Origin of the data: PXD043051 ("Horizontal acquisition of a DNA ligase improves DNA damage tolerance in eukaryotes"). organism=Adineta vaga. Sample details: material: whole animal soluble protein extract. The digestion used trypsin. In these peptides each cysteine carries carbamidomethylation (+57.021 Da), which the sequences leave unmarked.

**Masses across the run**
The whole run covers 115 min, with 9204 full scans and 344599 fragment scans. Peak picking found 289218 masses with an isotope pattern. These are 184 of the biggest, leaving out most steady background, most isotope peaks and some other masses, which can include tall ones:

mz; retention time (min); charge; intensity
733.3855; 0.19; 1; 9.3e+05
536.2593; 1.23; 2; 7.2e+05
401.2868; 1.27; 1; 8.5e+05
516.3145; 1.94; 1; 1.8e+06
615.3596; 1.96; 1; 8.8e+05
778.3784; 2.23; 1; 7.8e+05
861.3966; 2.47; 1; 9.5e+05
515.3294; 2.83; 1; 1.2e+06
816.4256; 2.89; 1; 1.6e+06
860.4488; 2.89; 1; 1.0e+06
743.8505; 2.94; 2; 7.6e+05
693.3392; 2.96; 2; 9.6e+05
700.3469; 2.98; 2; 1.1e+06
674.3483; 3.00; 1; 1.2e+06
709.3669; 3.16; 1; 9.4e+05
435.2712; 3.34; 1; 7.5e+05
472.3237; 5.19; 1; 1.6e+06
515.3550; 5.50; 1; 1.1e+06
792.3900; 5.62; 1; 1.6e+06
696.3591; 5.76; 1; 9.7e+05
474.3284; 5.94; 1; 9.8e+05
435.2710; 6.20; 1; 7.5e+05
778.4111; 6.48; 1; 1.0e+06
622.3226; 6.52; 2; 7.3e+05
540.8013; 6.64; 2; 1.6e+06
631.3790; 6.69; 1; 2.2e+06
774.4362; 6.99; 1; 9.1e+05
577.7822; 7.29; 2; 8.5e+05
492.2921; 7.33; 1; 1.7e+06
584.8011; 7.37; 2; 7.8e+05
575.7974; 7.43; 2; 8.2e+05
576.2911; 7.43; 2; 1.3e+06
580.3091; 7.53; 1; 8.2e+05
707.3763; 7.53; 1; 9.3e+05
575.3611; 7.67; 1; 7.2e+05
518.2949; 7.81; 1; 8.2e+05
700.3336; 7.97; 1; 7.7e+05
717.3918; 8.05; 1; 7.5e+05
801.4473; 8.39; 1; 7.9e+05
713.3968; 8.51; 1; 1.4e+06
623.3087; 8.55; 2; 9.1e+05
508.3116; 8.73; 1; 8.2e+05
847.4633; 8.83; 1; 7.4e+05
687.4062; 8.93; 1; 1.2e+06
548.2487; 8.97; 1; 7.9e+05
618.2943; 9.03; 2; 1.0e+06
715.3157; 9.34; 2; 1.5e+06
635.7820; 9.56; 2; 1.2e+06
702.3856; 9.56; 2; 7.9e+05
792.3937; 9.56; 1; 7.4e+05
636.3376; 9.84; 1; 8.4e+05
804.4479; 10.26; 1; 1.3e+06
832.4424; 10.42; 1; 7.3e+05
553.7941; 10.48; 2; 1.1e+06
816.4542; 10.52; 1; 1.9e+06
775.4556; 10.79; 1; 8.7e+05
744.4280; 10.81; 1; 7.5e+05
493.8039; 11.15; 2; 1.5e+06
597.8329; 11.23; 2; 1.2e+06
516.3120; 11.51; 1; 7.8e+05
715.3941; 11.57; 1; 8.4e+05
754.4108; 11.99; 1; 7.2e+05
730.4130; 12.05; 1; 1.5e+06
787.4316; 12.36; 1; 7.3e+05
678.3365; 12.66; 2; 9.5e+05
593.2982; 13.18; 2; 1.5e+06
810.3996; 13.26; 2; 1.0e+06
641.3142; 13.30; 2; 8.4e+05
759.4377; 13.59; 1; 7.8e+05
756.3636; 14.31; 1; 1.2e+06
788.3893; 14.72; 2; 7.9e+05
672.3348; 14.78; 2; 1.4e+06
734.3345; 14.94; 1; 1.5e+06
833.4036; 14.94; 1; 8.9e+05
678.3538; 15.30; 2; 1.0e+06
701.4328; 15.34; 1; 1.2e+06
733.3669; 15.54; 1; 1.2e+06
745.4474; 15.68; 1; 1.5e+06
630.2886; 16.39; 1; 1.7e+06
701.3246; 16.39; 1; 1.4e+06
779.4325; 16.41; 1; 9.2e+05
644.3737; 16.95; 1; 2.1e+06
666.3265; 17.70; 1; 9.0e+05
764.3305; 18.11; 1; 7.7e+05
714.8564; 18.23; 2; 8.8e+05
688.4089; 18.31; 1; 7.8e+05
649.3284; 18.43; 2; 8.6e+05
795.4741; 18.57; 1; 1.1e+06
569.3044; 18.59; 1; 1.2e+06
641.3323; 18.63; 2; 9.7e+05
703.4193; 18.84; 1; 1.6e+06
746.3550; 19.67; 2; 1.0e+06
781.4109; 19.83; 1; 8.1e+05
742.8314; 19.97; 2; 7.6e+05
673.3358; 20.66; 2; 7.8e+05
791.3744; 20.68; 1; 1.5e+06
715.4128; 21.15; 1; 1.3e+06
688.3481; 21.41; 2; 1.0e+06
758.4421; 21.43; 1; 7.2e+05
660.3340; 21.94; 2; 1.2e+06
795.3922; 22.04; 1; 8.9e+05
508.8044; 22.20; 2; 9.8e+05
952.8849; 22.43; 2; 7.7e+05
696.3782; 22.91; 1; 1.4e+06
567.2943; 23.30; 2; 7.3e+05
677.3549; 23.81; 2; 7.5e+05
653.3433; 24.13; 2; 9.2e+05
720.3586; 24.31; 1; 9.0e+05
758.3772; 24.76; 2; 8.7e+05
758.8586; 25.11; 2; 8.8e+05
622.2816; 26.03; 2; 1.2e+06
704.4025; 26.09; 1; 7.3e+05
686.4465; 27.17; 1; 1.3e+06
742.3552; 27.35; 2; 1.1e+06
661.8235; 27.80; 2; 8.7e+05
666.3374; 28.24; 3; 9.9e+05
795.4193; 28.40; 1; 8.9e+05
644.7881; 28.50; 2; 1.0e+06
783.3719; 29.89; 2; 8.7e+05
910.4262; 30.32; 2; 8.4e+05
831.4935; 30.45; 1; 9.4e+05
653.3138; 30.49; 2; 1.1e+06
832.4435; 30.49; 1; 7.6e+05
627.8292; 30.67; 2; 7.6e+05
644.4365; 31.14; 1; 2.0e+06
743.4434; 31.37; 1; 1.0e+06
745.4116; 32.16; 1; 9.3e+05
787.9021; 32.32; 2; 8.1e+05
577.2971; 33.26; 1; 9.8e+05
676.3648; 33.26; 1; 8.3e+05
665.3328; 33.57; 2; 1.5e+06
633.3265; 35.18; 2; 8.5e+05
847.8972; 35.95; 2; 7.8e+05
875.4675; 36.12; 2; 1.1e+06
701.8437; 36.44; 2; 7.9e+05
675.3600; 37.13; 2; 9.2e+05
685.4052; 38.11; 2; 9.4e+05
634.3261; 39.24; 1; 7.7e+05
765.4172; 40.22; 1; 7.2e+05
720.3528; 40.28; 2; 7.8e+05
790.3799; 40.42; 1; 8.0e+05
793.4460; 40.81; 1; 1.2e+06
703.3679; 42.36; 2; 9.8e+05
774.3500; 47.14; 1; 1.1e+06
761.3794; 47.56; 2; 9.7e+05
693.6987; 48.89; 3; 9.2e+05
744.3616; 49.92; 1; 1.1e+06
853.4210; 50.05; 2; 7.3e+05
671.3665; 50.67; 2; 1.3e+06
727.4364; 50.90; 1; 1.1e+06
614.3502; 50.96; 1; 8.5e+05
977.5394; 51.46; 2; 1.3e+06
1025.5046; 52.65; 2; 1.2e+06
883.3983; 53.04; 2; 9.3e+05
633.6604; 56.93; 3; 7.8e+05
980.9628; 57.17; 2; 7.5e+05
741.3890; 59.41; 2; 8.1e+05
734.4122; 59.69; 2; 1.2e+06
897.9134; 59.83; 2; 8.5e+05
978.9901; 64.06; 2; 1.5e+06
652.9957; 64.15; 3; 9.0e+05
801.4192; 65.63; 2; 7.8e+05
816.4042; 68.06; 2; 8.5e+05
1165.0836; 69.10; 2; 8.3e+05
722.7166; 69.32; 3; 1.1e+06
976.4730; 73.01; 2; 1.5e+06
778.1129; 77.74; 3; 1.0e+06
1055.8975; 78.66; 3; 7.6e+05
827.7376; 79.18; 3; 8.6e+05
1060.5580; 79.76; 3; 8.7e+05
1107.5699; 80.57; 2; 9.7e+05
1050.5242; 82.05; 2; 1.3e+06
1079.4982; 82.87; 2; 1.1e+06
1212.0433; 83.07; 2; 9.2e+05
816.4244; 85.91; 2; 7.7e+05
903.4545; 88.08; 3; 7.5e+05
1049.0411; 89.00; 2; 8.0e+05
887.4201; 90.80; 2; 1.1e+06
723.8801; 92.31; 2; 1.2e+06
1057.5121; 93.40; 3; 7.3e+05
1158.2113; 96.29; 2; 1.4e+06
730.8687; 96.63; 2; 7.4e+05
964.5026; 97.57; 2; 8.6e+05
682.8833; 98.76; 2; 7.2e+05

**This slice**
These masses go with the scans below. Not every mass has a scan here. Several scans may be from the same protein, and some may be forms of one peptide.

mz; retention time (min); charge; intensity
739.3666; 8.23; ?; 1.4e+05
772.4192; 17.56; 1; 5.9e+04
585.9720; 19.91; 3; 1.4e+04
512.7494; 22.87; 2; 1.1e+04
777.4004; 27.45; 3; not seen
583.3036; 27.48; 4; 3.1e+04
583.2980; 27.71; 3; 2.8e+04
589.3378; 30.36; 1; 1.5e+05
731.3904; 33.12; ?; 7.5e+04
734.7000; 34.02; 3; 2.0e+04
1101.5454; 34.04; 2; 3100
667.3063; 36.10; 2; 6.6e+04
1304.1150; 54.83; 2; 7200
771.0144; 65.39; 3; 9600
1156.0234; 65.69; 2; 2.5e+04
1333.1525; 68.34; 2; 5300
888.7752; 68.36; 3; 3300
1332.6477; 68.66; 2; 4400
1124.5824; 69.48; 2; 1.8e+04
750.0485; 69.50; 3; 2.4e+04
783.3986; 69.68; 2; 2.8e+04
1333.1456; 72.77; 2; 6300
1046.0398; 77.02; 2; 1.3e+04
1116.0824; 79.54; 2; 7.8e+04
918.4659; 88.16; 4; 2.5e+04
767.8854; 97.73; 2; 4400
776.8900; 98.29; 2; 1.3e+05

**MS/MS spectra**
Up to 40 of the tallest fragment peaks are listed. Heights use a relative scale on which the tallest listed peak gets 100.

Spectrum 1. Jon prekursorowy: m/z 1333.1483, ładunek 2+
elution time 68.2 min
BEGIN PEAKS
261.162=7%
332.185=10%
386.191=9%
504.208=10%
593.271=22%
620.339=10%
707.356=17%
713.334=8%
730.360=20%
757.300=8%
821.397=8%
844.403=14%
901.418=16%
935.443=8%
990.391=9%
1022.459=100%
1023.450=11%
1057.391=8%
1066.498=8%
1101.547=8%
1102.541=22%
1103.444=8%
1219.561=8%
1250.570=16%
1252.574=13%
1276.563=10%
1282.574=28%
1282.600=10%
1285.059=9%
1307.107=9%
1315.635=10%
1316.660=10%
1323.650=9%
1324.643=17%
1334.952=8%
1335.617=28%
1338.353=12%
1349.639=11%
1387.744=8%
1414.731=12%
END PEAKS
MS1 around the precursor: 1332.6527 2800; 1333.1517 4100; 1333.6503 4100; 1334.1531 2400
Assigned peaks:
* 593.271 = y_5
* 1022.459 = y_9
* 1250.570 = y_11
* 1349.639 = y_12
* 1316.660 = b_13
* 1324.643 = p-17^2
Candidates, best first:
- LVACGSQN[Deamidated]GTLTLVEVSDNLCTQGK	50%
- LVACGSQNGTLTLVEVSDNLCTQGK as its M+1 isotope	30%
- LVACGSQ[Deamidated]NGTLTLVEVSDNLCTQGK	5%
From: Uncharacterized protein (BJG266_LOCUS12920, A0A814CV75, Adineta steineri)

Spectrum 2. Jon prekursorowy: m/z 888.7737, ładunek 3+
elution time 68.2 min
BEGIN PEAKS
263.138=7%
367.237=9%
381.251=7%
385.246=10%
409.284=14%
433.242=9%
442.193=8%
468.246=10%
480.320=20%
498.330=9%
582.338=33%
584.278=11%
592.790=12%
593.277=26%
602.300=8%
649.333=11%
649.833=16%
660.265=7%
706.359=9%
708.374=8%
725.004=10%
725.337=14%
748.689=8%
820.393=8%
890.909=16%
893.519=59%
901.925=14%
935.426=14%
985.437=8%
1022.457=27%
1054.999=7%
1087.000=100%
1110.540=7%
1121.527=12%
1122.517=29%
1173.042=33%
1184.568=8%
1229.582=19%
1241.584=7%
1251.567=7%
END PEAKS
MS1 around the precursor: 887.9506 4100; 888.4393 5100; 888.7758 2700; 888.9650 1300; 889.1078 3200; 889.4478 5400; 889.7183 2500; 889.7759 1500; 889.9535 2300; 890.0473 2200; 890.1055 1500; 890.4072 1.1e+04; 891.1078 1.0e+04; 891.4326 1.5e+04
Assigned peaks:
* 433.242 = y_4
* 593.277 = y_5
* 706.359 = y_6
* 820.393 = y_7
* 935.426 = y_8
* 1022.457 = y_9
* 1121.527 = y_10
* 1184.568 = b_12-18
Candidates, best first:
- LVACGSQNGTLTLVEVSDNLCTQGK	90%
From: Uncharacterized protein (BJG266_LOCUS12920, A0A814CV75, Adineta steineri)

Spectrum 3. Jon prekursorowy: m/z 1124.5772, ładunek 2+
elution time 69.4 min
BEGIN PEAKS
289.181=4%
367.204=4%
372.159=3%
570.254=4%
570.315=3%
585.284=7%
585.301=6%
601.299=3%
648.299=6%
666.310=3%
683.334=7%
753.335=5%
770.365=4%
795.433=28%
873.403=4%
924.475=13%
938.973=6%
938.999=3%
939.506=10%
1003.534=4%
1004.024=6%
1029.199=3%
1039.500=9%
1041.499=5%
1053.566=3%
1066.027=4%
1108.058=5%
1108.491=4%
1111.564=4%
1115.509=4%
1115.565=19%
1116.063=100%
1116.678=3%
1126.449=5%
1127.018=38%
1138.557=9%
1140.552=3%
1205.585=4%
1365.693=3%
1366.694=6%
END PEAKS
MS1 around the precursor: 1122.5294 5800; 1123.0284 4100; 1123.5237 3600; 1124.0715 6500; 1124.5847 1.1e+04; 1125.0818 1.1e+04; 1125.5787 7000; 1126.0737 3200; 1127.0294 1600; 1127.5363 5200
Assigned peaks:
* 585.301 = y_4
* 795.433 = y_6
* 924.475 = y_7
* 1039.500 = y_8
* 1138.557 = y_9
* 1365.693 = y_11
* 938.999 = y_16^2
* 1003.534 = y_17^2
* 570.254 = b_5
* 683.334 = b_6
* 770.365 = b_7
* 666.310 = b_6-17
* 753.335 = b_7-17
* 1115.565 = p-18^2
* 1116.063 = p-17^2
* 1366.694 = y_11 M+1
Candidates, best first:
- QNEPTLSIQVVDEPLHCLR	65%
- QNEPTLSLQVVDEPLHCLR	35%
Mass alone cannot separate the I and L versions.
From: Uncharacterized protein (BJG266_LOCUS12920, A0A814CV75, Adineta steineri)

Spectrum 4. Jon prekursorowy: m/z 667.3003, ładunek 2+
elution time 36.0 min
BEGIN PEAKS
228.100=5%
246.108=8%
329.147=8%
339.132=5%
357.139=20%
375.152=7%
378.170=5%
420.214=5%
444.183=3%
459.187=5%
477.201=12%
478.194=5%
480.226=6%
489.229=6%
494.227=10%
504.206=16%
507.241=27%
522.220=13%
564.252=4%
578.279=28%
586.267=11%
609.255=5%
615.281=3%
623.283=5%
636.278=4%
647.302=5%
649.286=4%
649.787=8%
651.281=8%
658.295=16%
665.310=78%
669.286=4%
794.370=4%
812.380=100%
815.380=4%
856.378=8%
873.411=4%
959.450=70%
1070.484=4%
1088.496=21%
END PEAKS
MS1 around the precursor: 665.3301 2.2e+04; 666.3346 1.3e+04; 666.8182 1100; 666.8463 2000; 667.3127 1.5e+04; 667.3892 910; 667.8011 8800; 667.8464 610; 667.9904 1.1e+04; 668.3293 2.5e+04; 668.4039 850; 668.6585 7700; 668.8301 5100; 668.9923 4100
Assigned peaks:
* 420.214 = y_4
* 507.241 = y_5
* 578.279 = y_6
* 665.310 = y_7
* 812.380 = y_8
* 959.450 = y_9
* 480.226 = y_9^2
* 1088.496 = y_10
* 246.108 = b_3
* 375.152 = b_4
* 522.220 = b_5
* 669.286 = b_6
* 489.229 = y_5-18
* 647.302 = y_7-18
* 794.370 = y_8-18
* 1070.484 = y_10-18
* 586.267 = y_11-18^2
* 228.100 = b_3-18
* 357.139 = b_4-18
* 504.206 = b_5-18
* 651.281 = b_6-18
* 494.227 = a_5
* 658.295 = p-18^2
* 378.170 = int TEF
Candidates, best first:
- SGTEFFSASTDGK	99%
From: Uncharacterized protein (BJG266_LOCUS12920, A0A814CV75, Adineta steineri)

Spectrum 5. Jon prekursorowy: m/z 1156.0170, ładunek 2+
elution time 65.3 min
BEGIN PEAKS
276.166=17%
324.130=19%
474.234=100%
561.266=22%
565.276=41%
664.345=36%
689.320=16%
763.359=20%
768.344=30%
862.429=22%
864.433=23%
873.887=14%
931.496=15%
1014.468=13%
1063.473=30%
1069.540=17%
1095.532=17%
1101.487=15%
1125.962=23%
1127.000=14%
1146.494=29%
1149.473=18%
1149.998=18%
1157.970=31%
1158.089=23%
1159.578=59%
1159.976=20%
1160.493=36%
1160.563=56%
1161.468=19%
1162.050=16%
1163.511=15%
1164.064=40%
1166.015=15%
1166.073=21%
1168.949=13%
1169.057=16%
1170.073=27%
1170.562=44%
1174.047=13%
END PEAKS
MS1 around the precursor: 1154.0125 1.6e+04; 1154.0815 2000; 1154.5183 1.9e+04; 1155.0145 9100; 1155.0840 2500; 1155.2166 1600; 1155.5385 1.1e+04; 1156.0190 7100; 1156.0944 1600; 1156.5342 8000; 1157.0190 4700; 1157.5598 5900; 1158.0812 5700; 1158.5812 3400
Assigned peaks:
* 276.166 = y_2
* 1095.532 = y_9
* 873.887 = y_15^2
* 324.130 = b_3
* 565.276 = b_5
* 664.345 = b_6
* 1101.487 = b_10
Candidates, best first:
- DAHQLVGGCYN[Deamidated]GQVCIFDTR	55%
From: Uncharacterized protein (BJG266_LOCUS12920, A0A814CV75, Adineta steineri), if the peptide is right

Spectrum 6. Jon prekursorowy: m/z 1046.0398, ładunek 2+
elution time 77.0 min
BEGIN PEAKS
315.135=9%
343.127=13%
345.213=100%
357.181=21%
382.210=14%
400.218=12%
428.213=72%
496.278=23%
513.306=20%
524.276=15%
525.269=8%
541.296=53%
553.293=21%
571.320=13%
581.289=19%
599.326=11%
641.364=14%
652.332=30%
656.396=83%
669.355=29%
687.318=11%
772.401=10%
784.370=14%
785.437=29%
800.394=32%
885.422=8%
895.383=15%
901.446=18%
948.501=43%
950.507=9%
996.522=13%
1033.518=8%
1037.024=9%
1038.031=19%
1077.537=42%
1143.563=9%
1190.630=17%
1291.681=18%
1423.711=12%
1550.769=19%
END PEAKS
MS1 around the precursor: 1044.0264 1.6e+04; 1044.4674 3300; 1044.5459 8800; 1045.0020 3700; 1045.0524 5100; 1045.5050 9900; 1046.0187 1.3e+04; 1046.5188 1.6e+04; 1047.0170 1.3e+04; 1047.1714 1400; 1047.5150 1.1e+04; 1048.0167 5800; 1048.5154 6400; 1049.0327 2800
Assigned peaks:
* 345.213 = y_3
* 656.396 = y_6
* 785.437 = y_7
* 948.501 = y_8
* 1077.537 = y_9
* 1190.630 = y_10
* 1291.681 = y_11
* 1550.769 = y_14
* 428.213 = b_4
* 541.296 = b_5
* 669.355 = b_7
* 800.394 = b_8
* 901.446 = b_9
* 1143.563 = b_11
* 524.276 = b_5-17
* 581.289 = b_6-17
* 652.332 = b_7-17
* 996.522 = b_10-18
* 400.218 = a_4
* 513.306 = a_5
* 641.364 = a_7
* 772.401 = a_8
* 1037.024 = p-18^2
Candidates, best first:
- LENALGAMTLEYEPTIPTK	99%
From: Uncharacterized protein (BJG266_LOCUS12920, A0A814CV75, Adineta steineri)

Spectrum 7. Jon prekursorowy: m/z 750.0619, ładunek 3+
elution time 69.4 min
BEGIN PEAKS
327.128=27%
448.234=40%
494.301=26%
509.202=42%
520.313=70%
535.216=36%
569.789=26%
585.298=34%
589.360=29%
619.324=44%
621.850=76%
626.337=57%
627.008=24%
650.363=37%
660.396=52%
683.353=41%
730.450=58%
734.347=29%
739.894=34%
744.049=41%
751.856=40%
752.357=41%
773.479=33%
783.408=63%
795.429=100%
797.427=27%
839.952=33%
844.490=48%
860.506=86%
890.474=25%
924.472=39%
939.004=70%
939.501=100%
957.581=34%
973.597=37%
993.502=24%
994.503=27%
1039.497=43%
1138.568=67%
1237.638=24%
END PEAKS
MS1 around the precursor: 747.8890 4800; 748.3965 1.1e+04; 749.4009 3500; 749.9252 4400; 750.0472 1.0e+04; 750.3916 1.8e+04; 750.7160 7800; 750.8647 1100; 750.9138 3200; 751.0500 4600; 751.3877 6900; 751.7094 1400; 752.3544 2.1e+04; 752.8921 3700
Assigned peaks:
* 448.234 = y_3
* 585.298 = y_4
* 795.429 = y_6
* 924.472 = y_7
* 1039.497 = y_8
* 1138.568 = y_9
* 569.789 = y_9^2
* 1237.638 = y_10
* 619.324 = y_10^2
* 683.353 = y_11^2
* 739.894 = y_12^2
* 783.408 = y_13^2
* 839.952 = y_14^2
* 890.474 = y_15^2
* 939.004 = y_16^2
* 626.337 = y_16^3
* 752.357 = b_7-18
* 993.502 = b_9-18
* 744.049 = p-18^3
* 939.501 = y_16^2 M+1
* 994.503 = b_9-18 M+1
Candidates, best first:
- QNEPTLSIQVVDEPLHCLR	60%
- QNEPTLSLQVVDEPLHCLR	30%
Mass alone cannot separate the I and L versions.
From: Uncharacterized protein (BJG266_LOCUS12920, A0A814CV75, Adineta steineri)

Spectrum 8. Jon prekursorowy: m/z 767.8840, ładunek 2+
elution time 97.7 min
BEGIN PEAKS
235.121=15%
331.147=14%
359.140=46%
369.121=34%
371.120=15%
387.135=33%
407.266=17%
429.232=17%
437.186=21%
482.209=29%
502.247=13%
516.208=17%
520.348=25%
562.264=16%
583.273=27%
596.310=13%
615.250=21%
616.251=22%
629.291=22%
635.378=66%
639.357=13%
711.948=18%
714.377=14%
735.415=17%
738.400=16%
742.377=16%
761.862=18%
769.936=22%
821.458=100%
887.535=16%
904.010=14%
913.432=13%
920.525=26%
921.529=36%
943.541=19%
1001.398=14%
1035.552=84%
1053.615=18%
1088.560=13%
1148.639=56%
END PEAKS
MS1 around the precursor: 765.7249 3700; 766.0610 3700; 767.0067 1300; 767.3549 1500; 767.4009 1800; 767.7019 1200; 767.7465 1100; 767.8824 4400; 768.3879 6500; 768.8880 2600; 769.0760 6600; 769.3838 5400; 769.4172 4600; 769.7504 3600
Assigned peaks:
* 407.266 = y_3
* 520.348 = y_4
* 635.378 = y_5
* 821.458 = y_6
* 920.525 = y_7
* 1035.552 = y_8
* 1148.639 = y_9
* 387.135 = b_4
* 615.250 = b_6
* 369.121 = b_4-18
* 482.209 = b_5-18
* 359.140 = a_4
* 516.208 = int DVWD
Candidates, best first:
- MDGT[Dehydrated]LDVWDILFK	55%
- MD[Dehydrated]GTLDVWDILFK	30%
Positional isomers that this scan does not fully resolve.
From: Uncharacterized protein (BJG266_LOCUS12920, A0A814CV75, Adineta steineri)

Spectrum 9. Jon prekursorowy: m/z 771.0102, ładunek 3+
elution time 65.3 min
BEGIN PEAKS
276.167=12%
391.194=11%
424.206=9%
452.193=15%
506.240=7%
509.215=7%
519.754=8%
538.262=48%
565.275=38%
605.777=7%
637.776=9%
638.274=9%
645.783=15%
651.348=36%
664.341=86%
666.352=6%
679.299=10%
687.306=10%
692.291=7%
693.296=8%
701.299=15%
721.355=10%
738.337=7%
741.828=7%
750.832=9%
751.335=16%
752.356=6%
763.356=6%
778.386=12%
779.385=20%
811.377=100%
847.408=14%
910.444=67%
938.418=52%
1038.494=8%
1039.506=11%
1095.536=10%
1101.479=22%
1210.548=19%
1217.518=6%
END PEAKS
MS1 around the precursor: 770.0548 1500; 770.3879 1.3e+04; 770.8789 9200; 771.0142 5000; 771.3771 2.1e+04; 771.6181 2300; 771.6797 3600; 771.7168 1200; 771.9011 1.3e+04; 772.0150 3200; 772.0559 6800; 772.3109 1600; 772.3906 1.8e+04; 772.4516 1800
Assigned peaks:
* 276.167 = y_2
* 391.194 = y_3
* 538.262 = y_4
* 651.348 = y_5
* 811.377 = y_6
* 910.444 = y_7
* 1038.494 = y_8
* 519.754 = y_8^2
* 1095.536 = y_9
* 1210.548 = y_10
* 605.777 = y_10^2
* 687.306 = y_11^2
* 452.193 = b_4
* 565.275 = b_5
* 664.341 = b_6
* 721.355 = b_7
* 778.386 = b_8
* 938.418 = b_9
* 1101.479 = b_10
* 701.299 = b_13^2
* 750.832 = b_14^2
* 692.291 = b_13-18^2
* 741.828 = b_14-18^2
* 751.335 = b_14^2 M+1
Candidates, best first:
- DAHQLVGGCYN[Deamidated]GQVCIFDTR	95%
From: Uncharacterized protein (BJG266_LOCUS12920, A0A814CV75, Adineta steineri)

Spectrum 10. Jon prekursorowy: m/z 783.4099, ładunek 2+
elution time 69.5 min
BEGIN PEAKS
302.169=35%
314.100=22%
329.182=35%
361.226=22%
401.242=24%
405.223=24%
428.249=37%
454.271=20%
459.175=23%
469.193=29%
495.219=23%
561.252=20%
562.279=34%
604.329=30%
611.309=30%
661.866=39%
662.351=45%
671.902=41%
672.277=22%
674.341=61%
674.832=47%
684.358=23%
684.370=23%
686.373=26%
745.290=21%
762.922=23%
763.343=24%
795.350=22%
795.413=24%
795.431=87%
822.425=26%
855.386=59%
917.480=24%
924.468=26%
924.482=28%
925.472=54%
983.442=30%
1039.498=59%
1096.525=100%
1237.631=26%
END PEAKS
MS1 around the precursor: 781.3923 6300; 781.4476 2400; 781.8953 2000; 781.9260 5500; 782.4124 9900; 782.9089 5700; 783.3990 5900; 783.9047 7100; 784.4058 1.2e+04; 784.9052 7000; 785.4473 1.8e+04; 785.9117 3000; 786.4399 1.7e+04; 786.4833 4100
Assigned peaks:
* 795.431 = y_6
* 924.468 = y_7
* 1039.498 = y_8
* 1237.631 = y_10
* 329.182 = b_3
* 428.249 = b_4
* 674.341 = y_11-18^2
* 674.832 = y_11-17^2
Candidates, best first:
- SLQVVDEPLHCLR	40%
- SIQVVDEPLHCLR	40%
Mass alone cannot separate the I and L versions.
From: Uncharacterized protein (BJG266_LOCUS12920, A0A814CV75, Adineta steineri)

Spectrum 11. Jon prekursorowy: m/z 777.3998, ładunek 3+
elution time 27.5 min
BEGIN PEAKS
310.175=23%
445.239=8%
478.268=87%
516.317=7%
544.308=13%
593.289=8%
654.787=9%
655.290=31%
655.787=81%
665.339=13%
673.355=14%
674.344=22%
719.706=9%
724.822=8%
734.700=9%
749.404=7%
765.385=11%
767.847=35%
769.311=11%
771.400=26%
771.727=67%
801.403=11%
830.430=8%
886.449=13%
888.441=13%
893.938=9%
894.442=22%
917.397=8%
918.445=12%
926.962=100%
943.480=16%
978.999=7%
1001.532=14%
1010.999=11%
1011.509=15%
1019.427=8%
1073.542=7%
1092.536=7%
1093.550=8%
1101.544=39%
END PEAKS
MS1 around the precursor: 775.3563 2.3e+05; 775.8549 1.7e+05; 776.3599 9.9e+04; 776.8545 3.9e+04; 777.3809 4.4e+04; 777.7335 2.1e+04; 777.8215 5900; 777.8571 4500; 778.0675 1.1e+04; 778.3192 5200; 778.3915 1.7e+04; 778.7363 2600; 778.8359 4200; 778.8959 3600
Assigned peaks:
* 310.175 = y_2
* 478.268 = y_4
* 593.289 = y_5
* 749.404 = y_6
* 886.449 = y_7
* 665.339 = y_11^2
* 765.385 = y_13^2
* 893.938 = y_15^2
* 943.480 = y_16^2
* 978.999 = y_17^2
* 1101.544 = y_20^2
* 734.700 = y_20^3
* 445.239 = b_5
* 544.308 = b_6
* 673.355 = b_7
* 801.403 = b_8
* 888.441 = b_9
* 1001.532 = b_10
* 926.962 = b_17^2
* 1010.999 = b_19^2
* 1092.536 = b_20^2
* 918.445 = b_17-17^2
* 516.317 = a_6
* 771.400 = p-18^3
* 771.727 = p-17^3
* 1011.509 = b_19^2 M+1
Candidates, best first:
- KGSTAVEQSLIENSHRDPAYK	99%
From: Uncharacterized protein (BJG266_LOCUS12920, A0A814CV75, Adineta steineri)

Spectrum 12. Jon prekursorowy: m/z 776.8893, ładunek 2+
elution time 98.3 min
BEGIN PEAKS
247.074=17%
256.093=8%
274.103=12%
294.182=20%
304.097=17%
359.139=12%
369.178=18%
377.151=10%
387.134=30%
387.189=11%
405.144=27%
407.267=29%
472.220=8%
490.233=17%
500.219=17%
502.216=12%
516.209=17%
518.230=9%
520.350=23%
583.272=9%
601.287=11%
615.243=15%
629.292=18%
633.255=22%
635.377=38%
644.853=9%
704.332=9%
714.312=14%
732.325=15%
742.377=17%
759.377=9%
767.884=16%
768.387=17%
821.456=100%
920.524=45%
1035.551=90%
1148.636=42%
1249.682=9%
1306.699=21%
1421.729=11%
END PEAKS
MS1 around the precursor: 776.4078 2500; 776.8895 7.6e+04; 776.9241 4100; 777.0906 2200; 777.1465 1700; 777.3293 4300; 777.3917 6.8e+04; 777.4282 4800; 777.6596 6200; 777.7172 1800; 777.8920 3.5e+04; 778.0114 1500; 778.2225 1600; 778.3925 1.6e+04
Assigned peaks:
* 294.182 = y_2
* 407.267 = y_3
* 520.350 = y_4
* 635.377 = y_5
* 821.456 = y_6
* 920.524 = y_7
* 1035.551 = y_8
* 1148.636 = y_9
* 1249.682 = y_10
* 1306.699 = y_11
* 1421.729 = y_12
* 247.074 = b_2
* 304.097 = b_3
* 405.144 = b_4
* 518.230 = b_5
* 633.255 = b_6
* 732.325 = b_7
* 644.853 = y_11-18^2
* 387.134 = b_4-18
* 500.219 = b_5-18
* 615.243 = b_6-18
* 714.312 = b_7-18
* 377.151 = a_4
* 490.233 = a_5
* 704.332 = a_7
* 767.884 = p-18^2
* 256.093 = int DGT-18
* 274.103 = int DGT
* 387.189 = int DGTL
* 516.209 = int DVWD
* 768.387 = p-18^2 M+1
Candidates, best first:
- MDGTLDVWDILFK	99%
From: Uncharacterized protein (BJG266_LOCUS12920, A0A814CV75, Adineta steineri)

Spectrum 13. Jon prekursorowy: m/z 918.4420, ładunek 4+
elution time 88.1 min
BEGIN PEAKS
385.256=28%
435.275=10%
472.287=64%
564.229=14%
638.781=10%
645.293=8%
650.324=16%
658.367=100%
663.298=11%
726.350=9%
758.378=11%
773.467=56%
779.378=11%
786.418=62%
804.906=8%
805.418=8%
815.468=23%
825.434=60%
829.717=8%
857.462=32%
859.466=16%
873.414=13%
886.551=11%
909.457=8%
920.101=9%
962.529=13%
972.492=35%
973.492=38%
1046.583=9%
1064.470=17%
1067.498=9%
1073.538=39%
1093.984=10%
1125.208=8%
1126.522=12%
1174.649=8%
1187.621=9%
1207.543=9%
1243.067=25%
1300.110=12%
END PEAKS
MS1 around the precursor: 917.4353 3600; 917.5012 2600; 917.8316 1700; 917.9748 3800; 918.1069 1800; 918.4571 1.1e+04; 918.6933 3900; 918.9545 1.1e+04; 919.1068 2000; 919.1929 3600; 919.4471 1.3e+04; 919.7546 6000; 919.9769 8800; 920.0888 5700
Assigned peaks: no ion series assigned
Candidates, best first: unassigned

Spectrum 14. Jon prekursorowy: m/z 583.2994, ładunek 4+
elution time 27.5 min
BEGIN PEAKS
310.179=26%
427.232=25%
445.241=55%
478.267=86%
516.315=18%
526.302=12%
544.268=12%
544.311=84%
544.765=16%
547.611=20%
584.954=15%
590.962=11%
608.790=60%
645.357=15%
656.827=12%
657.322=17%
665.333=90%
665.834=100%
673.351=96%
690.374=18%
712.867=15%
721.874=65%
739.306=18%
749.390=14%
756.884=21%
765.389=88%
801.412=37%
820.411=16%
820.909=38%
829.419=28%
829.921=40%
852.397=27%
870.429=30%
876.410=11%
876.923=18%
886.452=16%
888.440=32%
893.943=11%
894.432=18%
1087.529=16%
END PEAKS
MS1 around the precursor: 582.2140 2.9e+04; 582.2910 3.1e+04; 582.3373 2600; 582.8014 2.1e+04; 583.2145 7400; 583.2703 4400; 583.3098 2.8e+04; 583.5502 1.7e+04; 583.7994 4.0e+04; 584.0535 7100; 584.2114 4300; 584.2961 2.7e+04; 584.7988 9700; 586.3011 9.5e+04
Same neutral mass as scan 11, in a different charge state and at about the same time. The peaks in common include scan 11's b_9, y_2, y_4, y_6, y_7, y_11^2, y_13^2 and y_15^2.
Assigned peaks:
* 310.179 = y_2
* 478.267 = y_4
* 749.390 = y_6
* 886.452 = y_7
* 1087.529 = y_9
* 544.268 = y_9^2
* 608.790 = y_10^2
* 665.333 = y_11^2
* 721.874 = y_12^2
* 765.389 = y_13^2
* 829.419 = y_14^2
* 893.943 = y_15^2
* 445.241 = b_5
* 544.311 = b_6
* 673.351 = b_7
* 801.412 = b_8
* 888.440 = b_9
* 712.867 = y_12-18^2
* 756.884 = y_13-17^2
* 820.411 = y_14-18^2
* 820.909 = y_14-17^2
* 427.232 = b_5-18
* 526.302 = b_6-18
* 870.429 = b_9-18
* 516.315 = a_6
* 645.357 = a_7
* 665.834 = y_11^2 M+1
* 829.921 = y_14^2 M+1
Candidates, best first:
- KGSTAVEQSLIENSHRDPAYK	99%
From: Uncharacterized protein (BJG266_LOCUS12920, A0A814CV75, Adineta steineri)

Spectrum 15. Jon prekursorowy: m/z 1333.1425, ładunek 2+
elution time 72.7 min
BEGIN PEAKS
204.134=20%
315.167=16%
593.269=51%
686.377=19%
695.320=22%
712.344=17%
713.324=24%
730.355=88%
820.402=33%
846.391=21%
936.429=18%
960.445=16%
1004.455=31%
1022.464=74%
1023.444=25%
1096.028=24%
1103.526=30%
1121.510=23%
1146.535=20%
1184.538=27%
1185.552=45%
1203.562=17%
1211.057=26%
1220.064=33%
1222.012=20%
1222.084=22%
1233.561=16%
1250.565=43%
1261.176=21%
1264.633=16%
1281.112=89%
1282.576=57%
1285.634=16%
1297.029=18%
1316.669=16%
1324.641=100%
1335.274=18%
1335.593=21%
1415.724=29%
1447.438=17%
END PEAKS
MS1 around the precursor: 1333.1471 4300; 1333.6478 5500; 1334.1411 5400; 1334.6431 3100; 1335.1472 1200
Compared with scan 2, the neutral mass is about 0.97 Da heavier. Recurring here: that scan's y_5, y_7, y_9 and y_10.
Assigned peaks:
* 204.134 = y_2
* 593.269 = y_5
* 820.402 = y_7
* 1022.464 = y_9
* 1121.510 = y_10
* 1250.565 = y_11
* 1203.562 = b_12
* 1316.669 = b_13
* 1415.724 = b_14
* 315.167 = y_3-17
* 1004.455 = y_9-18
* 1103.526 = y_10-18
* 1233.561 = y_11-17
* 1185.552 = b_12-18
* 1324.641 = p-17^2
Candidates, best first:
- LVACGSQN[Deamidated]GTLTLVEVSDNLCTQGK	80%
- LVACGSQ[Deamidated]NGTLTLVEVSDNLCTQGK	10%
Positional isomers that this scan does not fully resolve.
From: Uncharacterized protein (BJG266_LOCUS12920, A0A814CV75, Adineta steineri)

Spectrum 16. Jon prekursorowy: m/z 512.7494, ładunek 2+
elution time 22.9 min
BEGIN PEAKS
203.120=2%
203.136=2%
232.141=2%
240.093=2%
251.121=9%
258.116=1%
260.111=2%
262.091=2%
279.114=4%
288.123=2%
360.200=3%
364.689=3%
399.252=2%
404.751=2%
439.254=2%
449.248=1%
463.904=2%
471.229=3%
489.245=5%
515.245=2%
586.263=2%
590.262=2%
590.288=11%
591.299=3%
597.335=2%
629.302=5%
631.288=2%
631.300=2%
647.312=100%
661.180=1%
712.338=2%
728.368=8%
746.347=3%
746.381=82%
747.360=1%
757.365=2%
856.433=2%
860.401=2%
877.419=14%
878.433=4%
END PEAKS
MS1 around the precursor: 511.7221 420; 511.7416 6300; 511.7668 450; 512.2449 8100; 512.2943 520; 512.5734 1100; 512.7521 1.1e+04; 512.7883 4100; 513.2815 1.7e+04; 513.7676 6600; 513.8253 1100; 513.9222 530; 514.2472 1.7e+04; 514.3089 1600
Assigned peaks:
* 232.141 = y_2
* 360.200 = y_3
* 489.245 = y_4
* 590.288 = y_5
* 647.312 = y_6
* 746.381 = y_7
* 877.419 = y_8
* 279.114 = b_2
* 471.229 = y_4-18
* 629.302 = y_6-18
* 728.368 = y_7-18
* 364.689 = y_7-18^2
* 860.401 = y_8-17
* 251.121 = a_2
Candidates, best first:
- FMVGTEQGR	99%
From: Uncharacterized protein (BJG266_LOCUS12920, A0A814CV75, Adineta steineri)

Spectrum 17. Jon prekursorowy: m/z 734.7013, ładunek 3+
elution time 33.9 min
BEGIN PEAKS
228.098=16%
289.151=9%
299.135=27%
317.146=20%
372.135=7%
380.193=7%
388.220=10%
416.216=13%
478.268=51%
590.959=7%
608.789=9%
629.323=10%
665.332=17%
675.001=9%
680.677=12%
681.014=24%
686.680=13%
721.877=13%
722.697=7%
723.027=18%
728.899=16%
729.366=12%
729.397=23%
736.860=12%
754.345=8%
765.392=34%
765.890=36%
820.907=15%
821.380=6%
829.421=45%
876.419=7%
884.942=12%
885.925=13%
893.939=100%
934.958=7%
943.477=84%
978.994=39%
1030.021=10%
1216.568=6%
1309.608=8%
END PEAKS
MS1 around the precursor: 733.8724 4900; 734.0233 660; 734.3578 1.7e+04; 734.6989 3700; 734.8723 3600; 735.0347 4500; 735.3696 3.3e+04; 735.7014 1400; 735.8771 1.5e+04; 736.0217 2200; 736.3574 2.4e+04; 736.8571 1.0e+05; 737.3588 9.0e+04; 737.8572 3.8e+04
Relative to scan 14, this peptide measures about 128.09 Da lighter. Recurring here: scan 14's y_4, y_10^2, y_11^2, y_12^2, y_13^2, y_14^2 and y_15^2. Moved by the same mass: scan 14's b_6 to 416.216 (b_5 here).
Assigned peaks:
* 478.268 = y_4
* 1216.568 = y_10
* 608.789 = y_10^2
* 665.332 = y_11^2
* 721.877 = y_12^2
* 765.392 = y_13^2
* 829.421 = y_14^2
* 893.939 = y_15^2
* 943.477 = y_16^2
* 978.994 = y_17^2
* 686.680 = y_18^3
* 317.146 = b_4
* 416.216 = b_5
* 820.907 = y_14-17^2
* 884.942 = y_15-18^2
* 934.958 = y_16-17^2
* 228.098 = b_3-18
* 299.135 = b_4-18
* 289.151 = a_4
* 388.220 = a_5
* 765.890 = y_13^2 M+1
Candidates, best first:
- GSTAVEQSLIENSHRDPAYK	90%
From: Uncharacterized protein (BJG266_LOCUS12920, A0A814CV75, Adineta steineri)

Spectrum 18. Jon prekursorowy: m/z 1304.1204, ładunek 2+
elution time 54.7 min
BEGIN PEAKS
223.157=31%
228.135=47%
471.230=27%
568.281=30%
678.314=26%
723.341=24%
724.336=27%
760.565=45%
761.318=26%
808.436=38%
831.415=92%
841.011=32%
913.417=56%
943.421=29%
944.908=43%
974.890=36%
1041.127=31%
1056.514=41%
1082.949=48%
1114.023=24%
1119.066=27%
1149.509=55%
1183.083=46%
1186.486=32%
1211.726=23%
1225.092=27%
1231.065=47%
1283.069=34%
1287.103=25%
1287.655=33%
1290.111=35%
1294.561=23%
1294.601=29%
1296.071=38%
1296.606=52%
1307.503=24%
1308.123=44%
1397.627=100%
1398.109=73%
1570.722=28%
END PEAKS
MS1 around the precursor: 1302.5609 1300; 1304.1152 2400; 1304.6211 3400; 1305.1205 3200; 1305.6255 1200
Assigned peaks: no ion series assigned
Candidates, best first: unknown

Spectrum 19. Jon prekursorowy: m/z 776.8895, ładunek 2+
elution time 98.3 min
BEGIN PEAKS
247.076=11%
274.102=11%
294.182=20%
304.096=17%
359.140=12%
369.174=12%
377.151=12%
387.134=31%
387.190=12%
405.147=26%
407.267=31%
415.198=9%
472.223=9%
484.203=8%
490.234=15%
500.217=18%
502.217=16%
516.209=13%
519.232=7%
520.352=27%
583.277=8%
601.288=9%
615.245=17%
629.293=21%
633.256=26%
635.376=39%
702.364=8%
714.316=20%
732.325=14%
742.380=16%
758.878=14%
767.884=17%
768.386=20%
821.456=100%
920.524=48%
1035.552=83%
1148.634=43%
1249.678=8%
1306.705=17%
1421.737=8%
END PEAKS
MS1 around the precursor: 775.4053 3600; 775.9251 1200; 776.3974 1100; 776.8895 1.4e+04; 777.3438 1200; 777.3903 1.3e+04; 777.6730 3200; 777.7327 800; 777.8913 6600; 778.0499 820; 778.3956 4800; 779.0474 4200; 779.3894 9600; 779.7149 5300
Same precursor as scan 12 and at about the same time. The peaks in common include scan 12's y_5, y_6, y_7, y_8, y_9, y_10, y_11 and y_12.
Assigned peaks:
* 294.182 = y_2
* 407.267 = y_3
* 520.352 = y_4
* 635.376 = y_5
* 821.456 = y_6
* 920.524 = y_7
* 1035.552 = y_8
* 1148.634 = y_9
* 1249.678 = y_10
* 1306.705 = y_11
* 1421.737 = y_12
* 247.076 = b_2
* 304.096 = b_3
* 405.147 = b_4
* 633.256 = b_6
* 732.325 = b_7
* 702.364 = y_12-18^2
* 387.134 = b_4-18
* 500.217 = b_5-18
* 615.245 = b_6-18
* 714.316 = b_7-18
* 377.151 = a_4
* 767.884 = p-18^2
* 768.386 = p-17^2
* 274.102 = int DGT
* 387.190 = int DGTL
* 415.198 = int WDI
* 516.209 = int DVWD
Candidates, best first:
- MDGTLDVWDILFK	99%
From: Uncharacterized protein (BJG266_LOCUS12920, A0A814CV75, Adineta steineri)

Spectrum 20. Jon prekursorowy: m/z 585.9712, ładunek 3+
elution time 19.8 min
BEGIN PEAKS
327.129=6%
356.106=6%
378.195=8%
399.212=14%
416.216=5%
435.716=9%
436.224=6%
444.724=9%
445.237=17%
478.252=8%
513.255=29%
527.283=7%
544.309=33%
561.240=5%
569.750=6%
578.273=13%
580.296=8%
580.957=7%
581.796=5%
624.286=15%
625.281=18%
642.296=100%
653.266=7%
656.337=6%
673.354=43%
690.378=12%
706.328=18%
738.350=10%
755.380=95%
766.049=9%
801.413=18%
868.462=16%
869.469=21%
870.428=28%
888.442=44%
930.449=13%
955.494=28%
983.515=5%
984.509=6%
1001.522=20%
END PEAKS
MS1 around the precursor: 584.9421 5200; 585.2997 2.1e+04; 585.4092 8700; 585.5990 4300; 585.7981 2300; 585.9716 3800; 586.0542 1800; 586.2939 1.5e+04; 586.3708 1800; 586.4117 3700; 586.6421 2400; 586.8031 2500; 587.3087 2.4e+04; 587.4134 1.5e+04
Compared with scan 14, the neutral mass is about 574.28 Da lighter. Recurring here: scan 14's b_5, b_6, b_7, b_8 and b_9. Moved by the same mass, divided by the ion's charge: that scan's y_9 to 513.255 (y_4 here), y_11^2 to 378.195 (y_6^2 here), y_13^2 to 478.252 (y_8^2 here).
Assigned peaks:
* 399.212 = y_3
* 513.255 = y_4
* 642.296 = y_5
* 755.380 = y_6
* 378.195 = y_6^2
* 868.462 = y_7
* 955.494 = y_8
* 478.252 = y_8^2
* 656.337 = y_11^2
* 445.237 = b_5
* 544.309 = b_6
* 673.354 = b_7
* 801.413 = b_8
* 888.442 = b_9
* 444.724 = b_9^2
* 1001.522 = b_10
* 624.286 = y_5-18
* 738.350 = y_6-17
* 527.283 = b_6-17
* 870.428 = b_9-18
* 435.716 = b_9-18^2
* 983.515 = b_10-18
* 984.509 = b_10-17
* 580.296 = p-17^3
Candidates, best first:
- KGSTAVEQSLIENSHR	99%
From: Uncharacterized protein (BJG266_LOCUS12920, A0A814CV75, Adineta steineri)

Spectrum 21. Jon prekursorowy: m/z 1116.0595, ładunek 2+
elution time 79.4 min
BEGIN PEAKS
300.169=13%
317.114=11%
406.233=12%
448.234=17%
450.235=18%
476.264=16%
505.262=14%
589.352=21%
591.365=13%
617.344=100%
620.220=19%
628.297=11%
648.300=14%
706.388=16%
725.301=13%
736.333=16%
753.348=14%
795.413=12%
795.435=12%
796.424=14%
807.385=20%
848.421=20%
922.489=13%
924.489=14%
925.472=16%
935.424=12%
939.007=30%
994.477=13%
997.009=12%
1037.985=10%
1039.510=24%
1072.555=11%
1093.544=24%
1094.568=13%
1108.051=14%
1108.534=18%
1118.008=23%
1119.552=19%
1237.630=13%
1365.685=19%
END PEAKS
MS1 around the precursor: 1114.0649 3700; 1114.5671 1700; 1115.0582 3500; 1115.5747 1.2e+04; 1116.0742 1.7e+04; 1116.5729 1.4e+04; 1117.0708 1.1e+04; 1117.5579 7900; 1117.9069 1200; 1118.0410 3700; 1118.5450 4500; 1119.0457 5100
Assigned peaks:
* 448.234 = y_3
* 795.435 = y_6
* 924.489 = y_7
* 1039.510 = y_8
* 1237.630 = y_10
* 1365.685 = y_11
* 939.007 = y_16^2
* 753.348 = b_7
* 994.477 = b_9
* 1093.544 = b_10
* 648.300 = b_6-18
* 848.421 = b_8-18
Candidates, best first:
- [Gln->pyro-Glu]-QNEPTLSIQVVDEPLHCLR	65%
- [Gln->pyro-Glu]-QNEPTLSLQVVDEPLHCLR	35%
Mass alone cannot separate the I and L versions.
From: Uncharacterized protein (BJG266_LOCUS12920, A0A814CV75, Adineta steineri)

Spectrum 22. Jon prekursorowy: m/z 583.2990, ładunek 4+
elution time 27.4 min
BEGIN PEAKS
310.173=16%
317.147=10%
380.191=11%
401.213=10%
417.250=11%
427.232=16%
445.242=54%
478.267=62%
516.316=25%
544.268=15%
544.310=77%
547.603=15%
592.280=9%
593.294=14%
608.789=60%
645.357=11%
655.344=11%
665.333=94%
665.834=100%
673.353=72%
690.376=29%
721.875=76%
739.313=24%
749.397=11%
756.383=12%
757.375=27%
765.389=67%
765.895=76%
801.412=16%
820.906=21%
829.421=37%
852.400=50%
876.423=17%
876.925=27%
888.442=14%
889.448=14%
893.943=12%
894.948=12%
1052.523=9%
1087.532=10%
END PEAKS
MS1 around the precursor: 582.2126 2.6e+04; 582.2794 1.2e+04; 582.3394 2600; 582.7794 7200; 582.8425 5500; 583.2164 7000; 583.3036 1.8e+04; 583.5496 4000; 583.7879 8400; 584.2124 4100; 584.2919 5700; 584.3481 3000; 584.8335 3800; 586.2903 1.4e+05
The same precursor as scan 14 and at about the same time. Recurring here: scan 14's y_9, y_9^2, y_10^2, y_11^2, y_12^2, y_13^2, y_14^2 and y_15^2.
Assigned peaks:
* 478.267 = y_4
* 593.294 = y_5
* 749.397 = y_6
* 1087.532 = y_9
* 544.268 = y_9^2
* 608.789 = y_10^2
* 665.333 = y_11^2
* 721.875 = y_12^2
* 765.389 = y_13^2
* 829.421 = y_14^2
* 893.943 = y_15^2
* 445.242 = b_5
* 544.310 = b_6
* 673.353 = b_7
* 801.412 = b_8
* 401.213 = b_8^2
* 888.442 = b_9
* 756.383 = y_13-18^2
* 820.906 = y_14-17^2
* 427.232 = b_5-18
* 655.344 = b_7-18
* 417.250 = a_5
* 516.316 = a_6
* 645.357 = a_7
* 317.147 = int GSTA
* 665.834 = y_11^2 M+1
* 765.895 = y_13^2 M+1
* 889.448 = b_9 M+1
Candidates, best first:
- KGSTAVEQSLIENSHRDPAYK	99%
From: Uncharacterized protein (BJG266_LOCUS12920, A0A814CV75, Adineta steineri)

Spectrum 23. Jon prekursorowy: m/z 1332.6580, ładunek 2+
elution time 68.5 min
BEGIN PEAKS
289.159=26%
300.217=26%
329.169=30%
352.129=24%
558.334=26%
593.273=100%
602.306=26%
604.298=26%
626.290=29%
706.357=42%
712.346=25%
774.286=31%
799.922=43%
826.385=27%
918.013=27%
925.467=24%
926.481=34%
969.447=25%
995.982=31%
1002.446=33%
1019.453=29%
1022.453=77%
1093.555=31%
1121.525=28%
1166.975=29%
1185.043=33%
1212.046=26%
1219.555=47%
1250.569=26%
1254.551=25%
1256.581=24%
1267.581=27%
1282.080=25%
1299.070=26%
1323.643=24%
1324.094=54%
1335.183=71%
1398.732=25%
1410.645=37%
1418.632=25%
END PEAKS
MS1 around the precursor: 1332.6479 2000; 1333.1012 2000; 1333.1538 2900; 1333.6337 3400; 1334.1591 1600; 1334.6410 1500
Same neutral mass as scan 2, at another charge and at about the same time. The peaks in common include that scan's y_5, y_6, y_9 and y_10.
Assigned peaks:
* 593.273 = y_5
* 706.357 = y_6
* 1022.453 = y_9
* 1121.525 = y_10
* 1250.569 = y_11
* 1323.643 = p-18^2
Candidates, best first:
- LVACGSQNGTLTLVEVSDNLCTQGK	60%
From: Uncharacterized protein (BJG266_LOCUS12920, A0A814CV75, Adineta steineri), if the peptide is right

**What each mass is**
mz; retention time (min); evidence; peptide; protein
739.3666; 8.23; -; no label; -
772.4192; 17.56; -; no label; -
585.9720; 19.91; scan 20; KGSTAVEQSLIENSHR; Uncharacterized protein (A0A814CV75)
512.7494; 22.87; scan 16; FMVGTEQGR; Uncharacterized protein (A0A814CV75)
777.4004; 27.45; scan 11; KGSTAVEQSLIENSHRDPAYK; Uncharacterized protein (A0A814CV75)
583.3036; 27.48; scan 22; KGSTAVEQSLIENSHRDPAYK; Uncharacterized protein (A0A814CV75)
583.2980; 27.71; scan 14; KGSTAVEQSLIENSHRDPAYK; Uncharacterized protein (A0A814CV75)
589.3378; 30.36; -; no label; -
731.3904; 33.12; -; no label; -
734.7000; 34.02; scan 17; GSTAVEQSLIENSHRDPAYK; Uncharacterized protein (A0A814CV75)
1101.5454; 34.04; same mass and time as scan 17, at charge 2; GSTAVEQSLIENSHRDPAYK; Uncharacterized protein (A0A814CV75)
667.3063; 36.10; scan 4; SGTEFFSASTDGK; Uncharacterized protein (A0A814CV75)
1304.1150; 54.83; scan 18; no label; -
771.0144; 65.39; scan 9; DAHQLVGGCYN[Deamidated]GQVCIFDTR; Uncharacterized protein (A0A814CV75)
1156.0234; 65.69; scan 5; DAHQLVGGCYN[Deamidated]GQVCIFDTR (uncertain); Uncharacterized protein (A0A814CV75), if the peptide is right
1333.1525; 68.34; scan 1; LVACGSQN[Deamidated]GTLTLVEVSDNLCTQGK (modification uncertain); Uncharacterized protein (A0A814CV75)
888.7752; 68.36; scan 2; LVACGSQNGTLTLVEVSDNLCTQGK; Uncharacterized protein (A0A814CV75)
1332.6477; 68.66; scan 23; LVACGSQNGTLTLVEVSDNLCTQGK (uncertain); Uncharacterized protein (A0A814CV75), if the peptide is right
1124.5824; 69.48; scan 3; QNEPTLSIQVVDEPLHCLR (I or L uncertain); Uncharacterized protein (A0A814CV75)
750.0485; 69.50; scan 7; QNEPTLSIQVVDEPLHCLR (I or L uncertain); Uncharacterized protein (A0A814CV75)
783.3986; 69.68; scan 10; SLQVVDEPLHCLR (I or L uncertain); Uncharacterized protein (A0A814CV75)
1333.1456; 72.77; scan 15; LVACGSQN[Deamidated]GTLTLVEVSDNLCTQGK (site uncertain); Uncharacterized protein (A0A814CV75)
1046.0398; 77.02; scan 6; LENALGAMTLEYEPTIPTK; Uncharacterized protein (A0A814CV75)
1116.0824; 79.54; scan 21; [Gln->pyro-Glu]-QNEPTLSIQVVDEPLHCLR (I or L uncertain); Uncharacterized protein (A0A814CV75)
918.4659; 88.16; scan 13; no label; -
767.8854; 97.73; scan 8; MDGT[Dehydrated]LDVWDILFK (site uncertain); Uncharacterized protein (A0A814CV75)
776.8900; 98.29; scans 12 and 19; MDGTLDVWDILFK; Uncharacterized protein (A0A814CV75)

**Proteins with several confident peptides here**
- Scans 1, 2, 3, 4, 6, 7, 8, 9, 10, 11, 12, 14, 15, 16, 17, 19, 20, 21 and 22: 11 peptides of Uncharacterized protein (BJG266_LOCUS12920, A0A814CV75, Adineta steineri). These scans cover residues 227-267, 275-287, 313-340, 427-458 and 466-490 of its 597 residues. Scans 5 and 23 may belong here too.